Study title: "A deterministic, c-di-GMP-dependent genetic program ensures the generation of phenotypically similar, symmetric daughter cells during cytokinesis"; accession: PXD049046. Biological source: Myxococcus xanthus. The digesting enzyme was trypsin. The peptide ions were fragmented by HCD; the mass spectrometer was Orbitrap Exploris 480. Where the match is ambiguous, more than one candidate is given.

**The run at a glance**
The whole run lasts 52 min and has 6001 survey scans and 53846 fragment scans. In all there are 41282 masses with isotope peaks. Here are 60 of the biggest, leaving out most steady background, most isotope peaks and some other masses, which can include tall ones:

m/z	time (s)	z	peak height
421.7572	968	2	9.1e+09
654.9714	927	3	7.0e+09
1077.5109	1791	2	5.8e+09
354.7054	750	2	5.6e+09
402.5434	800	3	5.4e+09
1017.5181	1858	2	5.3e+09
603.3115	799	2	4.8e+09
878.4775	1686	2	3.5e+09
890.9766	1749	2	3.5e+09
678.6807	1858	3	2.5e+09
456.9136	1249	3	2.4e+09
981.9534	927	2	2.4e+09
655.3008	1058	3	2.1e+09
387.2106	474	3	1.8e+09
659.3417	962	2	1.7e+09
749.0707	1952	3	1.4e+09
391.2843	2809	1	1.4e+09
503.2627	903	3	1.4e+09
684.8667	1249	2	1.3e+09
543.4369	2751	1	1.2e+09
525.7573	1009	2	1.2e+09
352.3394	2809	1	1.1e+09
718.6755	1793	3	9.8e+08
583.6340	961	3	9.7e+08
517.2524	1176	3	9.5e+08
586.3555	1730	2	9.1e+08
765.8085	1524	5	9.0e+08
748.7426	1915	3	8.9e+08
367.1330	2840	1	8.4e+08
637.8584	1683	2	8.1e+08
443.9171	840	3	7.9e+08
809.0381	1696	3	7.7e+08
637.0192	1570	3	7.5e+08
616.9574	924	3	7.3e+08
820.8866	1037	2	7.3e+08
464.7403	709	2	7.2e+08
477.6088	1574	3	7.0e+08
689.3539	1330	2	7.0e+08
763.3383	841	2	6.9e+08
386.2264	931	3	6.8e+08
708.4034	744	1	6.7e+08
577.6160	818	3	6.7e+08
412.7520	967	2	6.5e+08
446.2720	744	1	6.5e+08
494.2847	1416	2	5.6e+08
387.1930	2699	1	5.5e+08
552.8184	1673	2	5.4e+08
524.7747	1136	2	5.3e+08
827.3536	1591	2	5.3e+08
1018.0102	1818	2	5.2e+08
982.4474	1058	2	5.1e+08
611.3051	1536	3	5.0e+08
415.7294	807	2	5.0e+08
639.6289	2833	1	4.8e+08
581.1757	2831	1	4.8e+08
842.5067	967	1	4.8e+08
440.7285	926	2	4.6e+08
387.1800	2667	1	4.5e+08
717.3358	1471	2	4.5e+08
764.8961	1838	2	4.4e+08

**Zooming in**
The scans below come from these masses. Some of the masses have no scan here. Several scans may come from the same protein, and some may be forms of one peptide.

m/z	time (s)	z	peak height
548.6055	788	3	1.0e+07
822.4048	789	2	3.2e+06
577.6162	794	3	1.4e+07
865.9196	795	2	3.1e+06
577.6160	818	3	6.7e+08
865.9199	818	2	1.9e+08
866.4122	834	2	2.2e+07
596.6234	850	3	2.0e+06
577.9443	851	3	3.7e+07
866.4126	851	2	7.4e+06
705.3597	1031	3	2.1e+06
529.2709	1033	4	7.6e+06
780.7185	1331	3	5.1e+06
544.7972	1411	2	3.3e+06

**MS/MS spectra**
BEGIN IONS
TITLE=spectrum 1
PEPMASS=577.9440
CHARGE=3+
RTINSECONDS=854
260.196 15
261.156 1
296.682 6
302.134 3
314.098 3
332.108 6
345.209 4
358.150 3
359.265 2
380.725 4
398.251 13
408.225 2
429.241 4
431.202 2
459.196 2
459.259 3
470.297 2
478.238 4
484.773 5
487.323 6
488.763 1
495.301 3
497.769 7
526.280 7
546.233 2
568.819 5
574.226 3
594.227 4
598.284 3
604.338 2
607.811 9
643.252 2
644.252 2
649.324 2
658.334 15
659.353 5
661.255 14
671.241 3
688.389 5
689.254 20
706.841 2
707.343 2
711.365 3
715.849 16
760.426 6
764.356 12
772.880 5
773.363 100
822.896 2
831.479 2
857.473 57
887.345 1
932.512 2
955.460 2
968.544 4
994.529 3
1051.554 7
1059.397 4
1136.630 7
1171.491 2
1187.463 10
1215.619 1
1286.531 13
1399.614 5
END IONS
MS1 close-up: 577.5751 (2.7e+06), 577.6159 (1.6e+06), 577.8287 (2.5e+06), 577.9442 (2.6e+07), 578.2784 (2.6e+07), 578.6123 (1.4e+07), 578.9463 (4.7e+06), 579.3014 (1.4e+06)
Leading candidate: SVN[+0.9840]DTYGHPTGDQVLK
Match probability: 99%
Protein: diguanylate cyclase (MXAN_3705, Q1D632)
Annotated peaks: 260.196 y2, 302.134 b3, 314.098 int N[+0.9840]DT-H2O, 332.108 int N[+0.9840]DT, 358.150 int YGH, 359.265 y3, 429.241 y8^2+, 459.196 int TYGH, 470.297 y4-NH3, 487.323 y4, 488.763 y9-H2O^2+, 497.769 y9^2+, 526.280 y10^2+, 598.284 int PTGDQV, 607.811 y11^2+, 649.324 y12-H2O^2+, 658.334 y12^2+, 706.841 y13-H2O^2+, 707.343 y13-H2O^2+ M+1, 715.849 y13^2+, 760.426 y7, 764.356 y14-H2O^2+, 773.363 y14^2+, 822.896 y15^2+, 857.473 y8, 994.529 y9, 1051.554 y10

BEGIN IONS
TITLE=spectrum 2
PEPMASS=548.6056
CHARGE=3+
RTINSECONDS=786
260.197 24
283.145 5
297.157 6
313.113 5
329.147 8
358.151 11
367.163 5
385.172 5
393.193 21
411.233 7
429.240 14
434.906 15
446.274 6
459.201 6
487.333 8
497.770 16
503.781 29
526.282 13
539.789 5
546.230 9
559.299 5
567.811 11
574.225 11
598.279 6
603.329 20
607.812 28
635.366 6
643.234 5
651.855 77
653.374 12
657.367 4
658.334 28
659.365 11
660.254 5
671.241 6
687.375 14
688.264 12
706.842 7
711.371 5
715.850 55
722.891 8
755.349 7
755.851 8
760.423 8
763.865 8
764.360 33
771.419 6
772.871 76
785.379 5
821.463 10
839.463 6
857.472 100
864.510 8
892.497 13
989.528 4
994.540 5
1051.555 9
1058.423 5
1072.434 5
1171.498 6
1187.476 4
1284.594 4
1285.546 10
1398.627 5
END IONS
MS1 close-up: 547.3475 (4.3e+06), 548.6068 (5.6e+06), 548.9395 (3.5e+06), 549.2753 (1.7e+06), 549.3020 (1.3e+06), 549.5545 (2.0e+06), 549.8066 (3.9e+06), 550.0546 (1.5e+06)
Relative to scan 1, this peptide measures about 88.02 Da lighter. Recurring here: scan 1's y8^2+, y9, y9^2+, y10, y10^2+, y11^2+, y12^2+ and y13^2+.
Leading candidate: VNDTYGHPTGDQVLK
Match probability: 99%
Protein: diguanylate cyclase (MXAN_3705, Q1D632)
Annotated peaks: 260.197 y2, 329.147 b3, 358.151 int YGH, 429.240 y8^2+, 459.201 int TYGH, 497.770 y9^2+, 526.282 y10^2+, 598.279 int PTGDQV, 607.812 y11^2+, 658.334 y12^2+, 706.842 y13-H2O^2+, 715.850 y13^2+, 760.423 y7, 763.865 y14-H2O^2+, 764.360 y14-NH3^2+, 772.871 y14^2+, 839.463 y8-H2O, 857.472 y8, 994.540 y9, 1051.555 y10, 1285.546 b12

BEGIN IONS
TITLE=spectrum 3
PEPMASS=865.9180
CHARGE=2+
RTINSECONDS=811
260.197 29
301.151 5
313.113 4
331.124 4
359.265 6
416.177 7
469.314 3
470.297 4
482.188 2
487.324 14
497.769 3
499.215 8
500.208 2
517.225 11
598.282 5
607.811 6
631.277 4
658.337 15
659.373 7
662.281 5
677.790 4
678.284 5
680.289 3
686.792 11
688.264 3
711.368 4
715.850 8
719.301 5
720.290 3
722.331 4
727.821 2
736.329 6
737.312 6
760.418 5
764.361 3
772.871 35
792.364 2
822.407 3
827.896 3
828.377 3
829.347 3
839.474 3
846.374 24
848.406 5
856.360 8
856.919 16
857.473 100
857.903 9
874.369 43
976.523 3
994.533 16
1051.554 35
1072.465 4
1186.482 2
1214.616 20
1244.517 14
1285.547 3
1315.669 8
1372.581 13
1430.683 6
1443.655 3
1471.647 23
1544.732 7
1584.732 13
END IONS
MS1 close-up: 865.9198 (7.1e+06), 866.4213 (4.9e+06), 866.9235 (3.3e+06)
Relative to scan 1, this peptide measures about 0.99 Da lighter. Shared peaks include scan 1's y7, y8, y9, y9^2+, y10, y11^2+, y12^2+ and y13^2+. Shifted by that mass, divided by the ion's charge: that scan's b3 to 301.151, y14^2+ to 772.871, y15^2+ to 822.407.
Leading candidate: SVNDTYGHPTGDQVLK
Match probability: 99%
Protein: diguanylate cyclase (MXAN_3705, Q1D632)
Annotated peaks: 260.197 y2, 301.151 b3, 313.113 int NDT-H2O, 331.124 int NDT, 359.265 y3, 416.177 b4, 469.314 y4-H2O, 470.297 y4-NH3, 487.324 y4, 497.769 y9^2+, 499.215 b5-H2O, 517.225 b5, 598.282 int PTGDQV, 607.811 y11^2+, 658.337 y12^2+, 659.373 y6, 662.281 b6-H2O, 677.790 b13-H2O^2+, 678.284 b13-NH3^2+, 680.289 b6, 686.792 b13^2+, 715.850 y13^2+, 719.301 b7-H2O, 720.290 b7-NH3, 736.329 b14^2+, 737.312 b7, 760.418 y7, 764.361 y14-NH3^2+, 772.871 y14^2+, 822.407 y15^2+, 846.374 a8, 856.360 b8-H2O, 856.919 precursor-H2O^2+, 857.473 y8, 874.369 b8, 976.523 y9-H2O, 994.533 y9, 1051.554 y10, 1072.465 b10, 1214.616 y11, 1244.517 b12, 1315.669 y12, 1372.581 b13, 1430.683 y13, 1443.655 a14, 1471.647 b14, 1544.732 y14, 1584.732 b15

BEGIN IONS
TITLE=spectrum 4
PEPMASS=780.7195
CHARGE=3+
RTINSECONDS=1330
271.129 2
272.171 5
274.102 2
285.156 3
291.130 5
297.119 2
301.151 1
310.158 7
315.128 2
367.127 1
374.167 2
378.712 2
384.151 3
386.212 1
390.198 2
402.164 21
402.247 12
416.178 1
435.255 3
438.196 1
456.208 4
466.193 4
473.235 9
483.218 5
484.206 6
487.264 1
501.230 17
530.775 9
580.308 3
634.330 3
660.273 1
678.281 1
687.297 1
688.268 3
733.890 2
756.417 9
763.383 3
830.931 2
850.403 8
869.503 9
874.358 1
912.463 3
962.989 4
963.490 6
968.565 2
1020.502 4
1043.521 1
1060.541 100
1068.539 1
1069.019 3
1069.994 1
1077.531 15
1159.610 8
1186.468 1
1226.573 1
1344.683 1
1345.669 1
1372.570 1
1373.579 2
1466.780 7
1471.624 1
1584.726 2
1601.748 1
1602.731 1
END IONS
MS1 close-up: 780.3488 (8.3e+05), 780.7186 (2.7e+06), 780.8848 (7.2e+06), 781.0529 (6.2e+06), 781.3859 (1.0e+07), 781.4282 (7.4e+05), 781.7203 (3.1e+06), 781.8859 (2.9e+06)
Relative to scan 3, this peptide measures about 609.32 Da heavier. The peaks in common include scan 3's b3, b4, b8, b13 and b15. Shifted by that mass, divided by the ion's charge: that scan's y2 to 869.503 (y6 here), y3 to 968.565 (y7 here), y8 to 1466.780 (y12 here), y11^2+ to 912.463 (y15^2+ here), y12^2+ to 962.989 (y16^2+ here).
Leading candidate: SVNDTYGHPTGDQVLK[+226.0776]GVAR
Match probability: 90%
Protein: diguanylate cyclase (MXAN_3705, Q1D632)
Annotated peaks: 274.102 int TGD, 301.151 b3, 378.712 y5^2+, 402.164 int TGDQ, 402.247 y4, 416.178 b4, 435.255 y6^2+, 678.281 b13-NH3^2+, 733.890 y12^2+, 756.417 y5, 830.931 y14^2+, 869.503 y6, 874.358 b8, 912.463 y15^2+, 962.989 y16^2+, 963.490 y16^2+ M+1, 968.565 y7, 1020.502 y17^2+, 1069.019 y18-NH3^2+, 1077.531 y18^2+, 1372.570 b13, 1373.579 b13 M+1, 1466.780 y12, 1584.726 b15

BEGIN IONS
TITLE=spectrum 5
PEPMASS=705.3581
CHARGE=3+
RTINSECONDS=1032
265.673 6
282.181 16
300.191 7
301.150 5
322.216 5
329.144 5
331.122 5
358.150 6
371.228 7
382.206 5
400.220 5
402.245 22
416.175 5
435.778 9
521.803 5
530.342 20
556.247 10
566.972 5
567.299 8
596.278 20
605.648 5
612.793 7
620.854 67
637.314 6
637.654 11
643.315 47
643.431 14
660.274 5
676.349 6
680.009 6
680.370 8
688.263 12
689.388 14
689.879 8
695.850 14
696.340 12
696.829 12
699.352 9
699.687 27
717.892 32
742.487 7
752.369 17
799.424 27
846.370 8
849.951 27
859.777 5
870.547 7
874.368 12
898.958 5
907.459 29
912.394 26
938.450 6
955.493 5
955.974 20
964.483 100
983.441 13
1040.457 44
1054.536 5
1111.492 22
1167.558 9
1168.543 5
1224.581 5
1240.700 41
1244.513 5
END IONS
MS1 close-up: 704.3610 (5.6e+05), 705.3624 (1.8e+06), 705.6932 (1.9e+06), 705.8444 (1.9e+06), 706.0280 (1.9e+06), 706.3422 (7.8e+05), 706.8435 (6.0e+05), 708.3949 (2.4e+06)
Compared with scan 4, the neutral mass is about 226.08 Da lighter. The peaks in common include that scan's b3, b4, b8 and y4. Moved by the same mass, divided by the ion's charge: that scan's y5 to 530.342, y5^2+ to 265.673, y6 to 643.431, y6^2+ to 322.216, y7 to 742.487.
Leading candidate: SVNDTYGHPTGDQVLKGVAR
Match probability: 99%
Protein: diguanylate cyclase (MXAN_3705, Q1D632)
Annotated peaks: 265.673 y5^2+, 301.150 b3, 322.216 y6^2+, 329.144 int VND, 331.122 int NDT, 358.150 int YGH, 402.245 y4, 416.175 b4, 435.778 y8^2+, 521.803 y10^2+, 530.342 y5, 556.247 b11-H2O^2+, 620.854 y12^2+, 643.431 y6, 676.349 y19^3+, 680.370 y13-H2O^2+, 689.388 y13^2+, 699.352 precursor-H2O^3+, 699.687 precursor-NH3^3+, 717.892 y14^2+, 742.487 y7, 799.424 y15^2+, 846.370 a8, 849.951 y16^2+, 870.547 y8, 874.368 b8, 898.958 y17-NH3^2+, 907.459 y17^2+, 955.974 y18-NH3^2+, 964.483 y18^2+, 1240.700 y12, 1244.513 b12
Probably co-isolated: VSLAGAC[+57.0215]GVGGYGSR, 2+, precursor 705.84. Ions: 300.191 b3, 371.228 b4, 596.278 y6, 752.369 y8, 912.394 y9, 983.441 y10, 1040.457 y11, 1111.492 y12, 1224.581 y13

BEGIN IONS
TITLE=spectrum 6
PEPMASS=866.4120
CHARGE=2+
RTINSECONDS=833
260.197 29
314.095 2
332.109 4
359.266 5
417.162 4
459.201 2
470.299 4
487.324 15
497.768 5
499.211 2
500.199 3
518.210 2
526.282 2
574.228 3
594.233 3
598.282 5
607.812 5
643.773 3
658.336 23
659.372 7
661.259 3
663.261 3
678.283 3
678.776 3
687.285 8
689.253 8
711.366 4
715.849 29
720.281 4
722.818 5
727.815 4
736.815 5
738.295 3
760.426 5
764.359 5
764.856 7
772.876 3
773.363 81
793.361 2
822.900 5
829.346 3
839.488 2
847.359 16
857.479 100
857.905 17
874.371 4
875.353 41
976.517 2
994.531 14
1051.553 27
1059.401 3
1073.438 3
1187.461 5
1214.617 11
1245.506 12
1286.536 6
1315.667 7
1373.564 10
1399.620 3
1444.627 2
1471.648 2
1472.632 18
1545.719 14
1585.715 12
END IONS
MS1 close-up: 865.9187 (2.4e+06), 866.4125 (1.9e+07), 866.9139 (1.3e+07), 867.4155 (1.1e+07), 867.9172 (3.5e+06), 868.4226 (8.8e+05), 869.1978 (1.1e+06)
Same neutral mass as scan 1, in a different charge state and at about the same time. The peaks in common include scan 1's y9^2+, y10, y10^2+, y11^2+, y12^2+, y13^2+, y14^2+ and y15^2+.
Leading candidate: SVN[+0.9840]DTYGHPTGDQVLK
Match probability: 99%
Protein: diguanylate cyclase (MXAN_3705, Q1D632)
Annotated peaks: 260.197 y2, 332.109 int N[+0.9840]DT, 359.266 y3, 417.162 b4, 459.201 int TYGH, 470.299 y4-NH3, 487.324 y4, 497.768 y9^2+, 500.199 b5-H2O, 518.210 b5, 526.282 y10^2+, 598.282 int PTGDQV, 607.812 y11^2+, 658.336 y12^2+, 659.372 y6, 663.261 b6-H2O, 678.283 b13-H2O^2+, 678.776 b13-NH3^2+, 687.285 b13^2+, 715.849 y13^2+, 720.281 b7-H2O, 727.815 b14-H2O^2+, 736.815 b14^2+, 738.295 b7, 760.426 y7, 764.359 y14-H2O^2+, 764.856 y14-NH3^2+, 773.363 y14^2+, 793.361 b15^2+, 822.900 y15^2+, 847.359 a8, 857.479 y8, 857.905 precursor-NH3^2+, 875.353 b8, 976.517 y9-H2O, 994.531 y9, 1051.553 y10, 1214.617 y11, 1245.506 b12, 1315.667 y12, 1373.564 b13, 1444.627 a14, 1472.632 b14, 1545.719 y14, 1585.715 b15

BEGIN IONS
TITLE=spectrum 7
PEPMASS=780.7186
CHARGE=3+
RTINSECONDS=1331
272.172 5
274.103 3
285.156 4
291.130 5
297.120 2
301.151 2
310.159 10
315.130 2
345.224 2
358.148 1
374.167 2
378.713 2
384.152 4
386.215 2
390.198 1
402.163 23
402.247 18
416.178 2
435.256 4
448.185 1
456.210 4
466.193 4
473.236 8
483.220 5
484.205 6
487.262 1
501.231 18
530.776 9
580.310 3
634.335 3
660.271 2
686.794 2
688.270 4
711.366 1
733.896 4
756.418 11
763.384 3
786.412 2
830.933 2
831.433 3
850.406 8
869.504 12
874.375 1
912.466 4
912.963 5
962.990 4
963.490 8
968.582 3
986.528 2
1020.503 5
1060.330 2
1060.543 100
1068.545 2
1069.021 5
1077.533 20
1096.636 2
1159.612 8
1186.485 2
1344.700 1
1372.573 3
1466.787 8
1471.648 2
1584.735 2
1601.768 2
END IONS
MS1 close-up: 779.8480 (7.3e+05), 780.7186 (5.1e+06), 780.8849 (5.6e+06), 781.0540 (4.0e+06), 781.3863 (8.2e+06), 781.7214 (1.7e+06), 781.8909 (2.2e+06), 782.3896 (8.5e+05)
Same precursor as scan 4 and at about the same time. The peaks in common include that scan's y7, y12, y12^2+, y14^2+, y15^2+, y16^2+, y17^2+ and y18^2+.
Leading candidate: SVNDTYGHPTGDQVLK[+226.0776]GVAR
Match probability: 90%
Protein: diguanylate cyclase (MXAN_3705, Q1D632)
Annotated peaks: 274.103 int TGD, 301.151 b3, 345.224 y3, 378.713 y5^2+, 402.163 int TGDQ, 402.247 y4, 416.178 b4, 435.256 y6^2+, 686.794 b13^2+, 733.896 y12^2+, 756.418 y5, 830.933 y14^2+, 831.433 y14^2+ M+1, 869.504 y6, 874.375 b8, 912.466 y15^2+, 912.963 y15^2+ M+1, 962.990 y16^2+, 963.490 y16^2+ M+1, 968.582 y7, 1020.503 y17^2+, 1069.021 y18-NH3^2+, 1077.533 y18^2+, 1096.636 y8, 1372.573 b13, 1466.787 y12, 1471.648 b14, 1584.735 b15

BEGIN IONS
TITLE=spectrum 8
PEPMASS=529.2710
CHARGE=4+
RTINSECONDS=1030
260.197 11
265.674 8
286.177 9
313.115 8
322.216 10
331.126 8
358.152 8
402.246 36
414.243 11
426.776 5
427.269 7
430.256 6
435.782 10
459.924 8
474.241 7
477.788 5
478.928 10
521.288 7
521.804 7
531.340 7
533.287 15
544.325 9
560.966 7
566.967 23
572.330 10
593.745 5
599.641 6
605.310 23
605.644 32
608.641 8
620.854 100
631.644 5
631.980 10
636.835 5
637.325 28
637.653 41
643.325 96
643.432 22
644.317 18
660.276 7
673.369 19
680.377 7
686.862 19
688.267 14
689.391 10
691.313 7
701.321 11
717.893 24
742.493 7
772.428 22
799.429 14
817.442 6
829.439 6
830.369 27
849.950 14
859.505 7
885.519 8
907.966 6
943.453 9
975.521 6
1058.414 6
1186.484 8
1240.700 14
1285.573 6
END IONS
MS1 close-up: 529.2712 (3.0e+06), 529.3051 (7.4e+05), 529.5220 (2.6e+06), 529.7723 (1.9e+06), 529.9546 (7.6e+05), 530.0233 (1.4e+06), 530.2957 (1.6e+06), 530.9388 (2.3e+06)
Same neutral mass as scan 5, at another charge and at about the same time. Recurring here: that scan's y7, y8^2+, y10^2+, y12, y12^2+, y14^2+, y15^2+ and y16^2+.
Leading candidate: SVNDTYGHPTGDQVLKGVAR
Match probability: 99%
Protein: diguanylate cyclase (MXAN_3705, Q1D632)
Annotated peaks: 265.674 y5^2+, 313.115 int NDT-H2O, 322.216 y6^2+, 331.126 int NDT, 358.152 int YGH, 402.246 y4, 414.243 y12^3+, 427.269 y8-NH3^2+, 435.782 y8^2+, 459.924 y13^3+, 478.928 y14^3+, 521.804 y10^2+, 533.287 y15^3+, 566.967 y16^3+, 572.330 y11^2+, 605.310 y17^3+, 605.644 y17^3+ M+1, 620.854 y12^2+, 643.325 y18^3+, 680.377 y13-H2O^2+, 717.893 y14^2+, 742.493 y7, 799.429 y15^2+, 849.950 y16^2+, 1240.700 y12

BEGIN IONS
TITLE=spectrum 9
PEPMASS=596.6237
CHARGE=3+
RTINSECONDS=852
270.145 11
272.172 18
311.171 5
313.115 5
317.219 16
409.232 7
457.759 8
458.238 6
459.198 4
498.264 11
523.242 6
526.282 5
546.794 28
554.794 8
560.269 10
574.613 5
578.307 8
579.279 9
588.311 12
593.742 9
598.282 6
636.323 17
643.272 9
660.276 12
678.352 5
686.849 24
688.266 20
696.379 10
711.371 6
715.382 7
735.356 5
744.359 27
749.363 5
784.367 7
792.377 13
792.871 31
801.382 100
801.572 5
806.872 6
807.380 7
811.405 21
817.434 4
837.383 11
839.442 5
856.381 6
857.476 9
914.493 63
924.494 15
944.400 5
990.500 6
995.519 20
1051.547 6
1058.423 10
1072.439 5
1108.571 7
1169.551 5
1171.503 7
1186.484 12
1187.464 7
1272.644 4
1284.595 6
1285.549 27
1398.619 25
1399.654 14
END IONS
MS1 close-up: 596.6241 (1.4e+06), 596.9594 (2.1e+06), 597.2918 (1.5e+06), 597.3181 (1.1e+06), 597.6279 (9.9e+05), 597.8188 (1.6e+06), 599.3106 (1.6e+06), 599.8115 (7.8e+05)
Leading candidate: SVNDTYGHPTGDQVLK[+57.0215]
Match probability: 40%
Other contenders: SVNDTYGHPTGD[+57.0215]QVLK (25%)
The peaks do not settle the modification site.
Protein: diguanylate cyclase (MXAN_3705, Q1D632), if the peptide is right
Annotated peaks for the first candidate: 317.219 y2, 409.232 y7^2+, 457.759 y8^2+, 459.198 int TYGH, 526.282 y9^2+, 554.794 y10^2+, 598.282 int PTGDQV, 636.323 y11^2+, 686.849 y12^2+, 735.356 y13-H2O^2+, 744.359 y13^2+, 784.367 b15-NH3^2+, 792.377 y14-H2O^2+, 792.871 b15^2+, 801.382 y14^2+, 817.434 y7, 914.493 y8, 1051.547 y9, 1108.571 y10

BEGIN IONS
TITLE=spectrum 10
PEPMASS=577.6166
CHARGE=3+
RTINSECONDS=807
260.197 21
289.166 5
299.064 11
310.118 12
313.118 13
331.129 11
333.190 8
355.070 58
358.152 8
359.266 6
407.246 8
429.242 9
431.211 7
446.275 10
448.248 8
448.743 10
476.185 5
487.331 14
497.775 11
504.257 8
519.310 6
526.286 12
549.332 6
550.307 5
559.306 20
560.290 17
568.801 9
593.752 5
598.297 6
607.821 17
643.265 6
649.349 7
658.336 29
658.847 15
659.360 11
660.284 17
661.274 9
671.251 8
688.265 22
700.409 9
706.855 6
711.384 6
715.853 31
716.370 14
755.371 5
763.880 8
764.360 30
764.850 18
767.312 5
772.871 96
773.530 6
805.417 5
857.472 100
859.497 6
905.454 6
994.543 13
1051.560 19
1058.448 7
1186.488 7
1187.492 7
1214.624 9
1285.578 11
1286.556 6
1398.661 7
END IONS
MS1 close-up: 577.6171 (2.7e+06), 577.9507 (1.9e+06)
The same neutral mass as scan 3, in a different charge state and at about the same time. Recurring here: that scan's y9, y9^2+, y10, y11, y11^2+, y12^2+, y13^2+ and y14^2+.
Leading candidate: SVNDTYGHPTGDQVLK
Match probability: 99%
Protein: diguanylate cyclase (MXAN_3705, Q1D632)
Annotated peaks: 260.197 y2, 313.118 int NDT-H2O, 331.129 int NDT, 358.152 int YGH, 359.266 y3, 429.242 y8^2+, 487.331 y4, 497.775 y9^2+, 526.286 y10^2+, 607.821 y11^2+, 658.336 y12^2+, 659.360 y6, 706.855 y13-H2O^2+, 715.853 y13^2+, 763.880 y14-H2O^2+, 764.360 y14-NH3^2+, 772.871 y14^2+, 857.472 y8, 994.543 y9, 1051.560 y10, 1214.624 y11

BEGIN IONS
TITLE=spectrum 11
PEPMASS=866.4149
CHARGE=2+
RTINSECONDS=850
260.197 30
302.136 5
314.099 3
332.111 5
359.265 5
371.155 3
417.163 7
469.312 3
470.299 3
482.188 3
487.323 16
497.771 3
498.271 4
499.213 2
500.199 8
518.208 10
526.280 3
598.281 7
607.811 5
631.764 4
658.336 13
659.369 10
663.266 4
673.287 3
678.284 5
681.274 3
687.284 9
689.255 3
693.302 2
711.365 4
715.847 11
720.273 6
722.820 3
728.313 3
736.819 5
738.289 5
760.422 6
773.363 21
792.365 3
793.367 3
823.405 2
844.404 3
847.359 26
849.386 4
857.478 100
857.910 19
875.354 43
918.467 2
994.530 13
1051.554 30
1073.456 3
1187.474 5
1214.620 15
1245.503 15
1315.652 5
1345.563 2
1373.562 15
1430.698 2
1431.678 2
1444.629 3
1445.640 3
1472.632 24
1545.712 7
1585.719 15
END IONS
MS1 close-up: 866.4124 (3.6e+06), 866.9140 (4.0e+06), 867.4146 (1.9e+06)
Same neutral mass as scan 1, at another charge and at about the same time. Shared peaks include scan 1's y9, y9^2+, y10, y10^2+, y11^2+, y12^2+, y13^2+ and y14^2+.
Leading candidate: SVN[+0.9840]DTYGHPTGDQVLK
Match probability: 99%
Protein: diguanylate cyclase (MXAN_3705, Q1D632)
Annotated peaks: 260.197 y2, 302.136 b3, 314.099 int N[+0.9840]DT-H2O, 332.111 int N[+0.9840]DT, 359.265 y3, 371.155 int PTGD, 417.163 b4, 469.312 y4-H2O, 470.299 y4-NH3, 487.323 y4, 497.771 y9^2+, 499.213 int PTGDQ, 500.199 b5-H2O, 518.208 b5, 526.280 y10^2+, 598.281 int PTGDQV, 607.811 y11^2+, 658.336 y12^2+, 659.369 y6, 663.266 b6-H2O, 678.284 b13-H2O^2+, 681.274 b6, 687.284 b13^2+, 715.847 y13^2+, 728.313 b14-NH3^2+, 736.819 b14^2+, 738.289 b7, 760.422 y7, 773.363 y14^2+, 793.367 b15^2+, 847.359 a8, 857.478 y8, 857.910 precursor-NH3^2+, 875.354 b8, 994.530 y9, 1051.554 y10, 1073.456 b10, 1214.620 y11, 1245.503 b12, 1315.652 y12, 1345.563 a13, 1373.562 b13, 1430.698 y13, 1444.629 a14, 1445.640 a14 M+1, 1472.632 b14, 1545.712 y14, 1585.719 b15

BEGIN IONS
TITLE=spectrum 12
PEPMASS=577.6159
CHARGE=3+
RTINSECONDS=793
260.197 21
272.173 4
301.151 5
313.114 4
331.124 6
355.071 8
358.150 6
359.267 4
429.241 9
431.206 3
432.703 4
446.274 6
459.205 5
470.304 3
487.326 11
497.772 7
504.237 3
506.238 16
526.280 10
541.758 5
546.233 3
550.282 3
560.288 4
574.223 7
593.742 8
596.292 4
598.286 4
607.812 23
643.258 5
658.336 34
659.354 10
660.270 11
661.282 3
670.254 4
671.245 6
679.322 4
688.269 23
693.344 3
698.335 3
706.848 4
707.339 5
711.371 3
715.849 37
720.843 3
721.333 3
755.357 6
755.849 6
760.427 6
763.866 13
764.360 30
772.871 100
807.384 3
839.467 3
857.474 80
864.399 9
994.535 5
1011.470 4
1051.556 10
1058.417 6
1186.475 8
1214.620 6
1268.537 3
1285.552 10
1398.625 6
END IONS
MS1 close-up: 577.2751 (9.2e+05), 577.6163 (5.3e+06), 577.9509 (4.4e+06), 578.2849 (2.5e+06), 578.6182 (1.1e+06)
The same precursor as scan 10 and at about the same time. Shared peaks include that scan's y9^2+, y10, y10^2+, y11, y11^2+, y12^2+, y13^2+ and y14^2+.
Leading candidate: SVNDTYGHPTGDQVLK
Match probability: 99%
Protein: diguanylate cyclase (MXAN_3705, Q1D632)
Annotated peaks: 260.197 y2, 301.151 b3, 313.114 int NDT-H2O, 331.124 int NDT, 358.150 int YGH, 359.267 y3, 429.241 y8^2+, 470.304 y4-NH3, 487.326 y4, 497.772 y9^2+, 526.280 y10^2+, 598.286 int PTGDQV, 607.812 y11^2+, 658.336 y12^2+, 706.848 y13-H2O^2+, 707.339 y13-NH3^2+, 715.849 y13^2+, 760.427 y7, 763.866 y14-H2O^2+, 764.360 y14-NH3^2+, 772.871 y14^2+, 839.467 y8-H2O, 857.474 y8, 994.535 y9, 1051.556 y10, 1214.620 y11

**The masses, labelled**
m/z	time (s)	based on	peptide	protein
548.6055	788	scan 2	VNDTYGHPTGDQVLK	diguanylate cyclase (Q1D632)
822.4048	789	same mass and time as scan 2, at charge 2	VNDTYGHPTGDQVLK	diguanylate cyclase (Q1D632)
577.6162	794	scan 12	SVNDTYGHPTGDQVLK	diguanylate cyclase (Q1D632)
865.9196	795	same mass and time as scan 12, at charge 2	SVNDTYGHPTGDQVLK	diguanylate cyclase (Q1D632)
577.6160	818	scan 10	SVNDTYGHPTGDQVLK	diguanylate cyclase (Q1D632)
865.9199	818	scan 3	SVNDTYGHPTGDQVLK	diguanylate cyclase (Q1D632)
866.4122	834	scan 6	SVN[+0.9840]DTYGHPTGDQVLK	diguanylate cyclase (Q1D632)
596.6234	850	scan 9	SVNDTYGHPTGDQVLK[+57.0215] (only a guess)	diguanylate cyclase (Q1D632), if the peptide is right
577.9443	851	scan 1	SVN[+0.9840]DTYGHPTGDQVLK	diguanylate cyclase (Q1D632)
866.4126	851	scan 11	SVN[+0.9840]DTYGHPTGDQVLK	diguanylate cyclase (Q1D632)
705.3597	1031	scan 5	SVNDTYGHPTGDQVLKGVAR	diguanylate cyclase (Q1D632)
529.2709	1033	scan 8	SVNDTYGHPTGDQVLKGVAR	diguanylate cyclase (Q1D632)
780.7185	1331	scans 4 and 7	SVNDTYGHPTGDQVLK[+226.0776]GVAR	diguanylate cyclase (Q1D632)
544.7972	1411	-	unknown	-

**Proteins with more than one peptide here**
- Scans 1, 2, 3, 4, 5, 6, 7, 8, 10, 11 and 12: 3 peptides of diguanylate cyclase (MXAN_3705, Q1D632). These scans cover residues 577-596 of its 710 residues. Scan 9 may belong here too.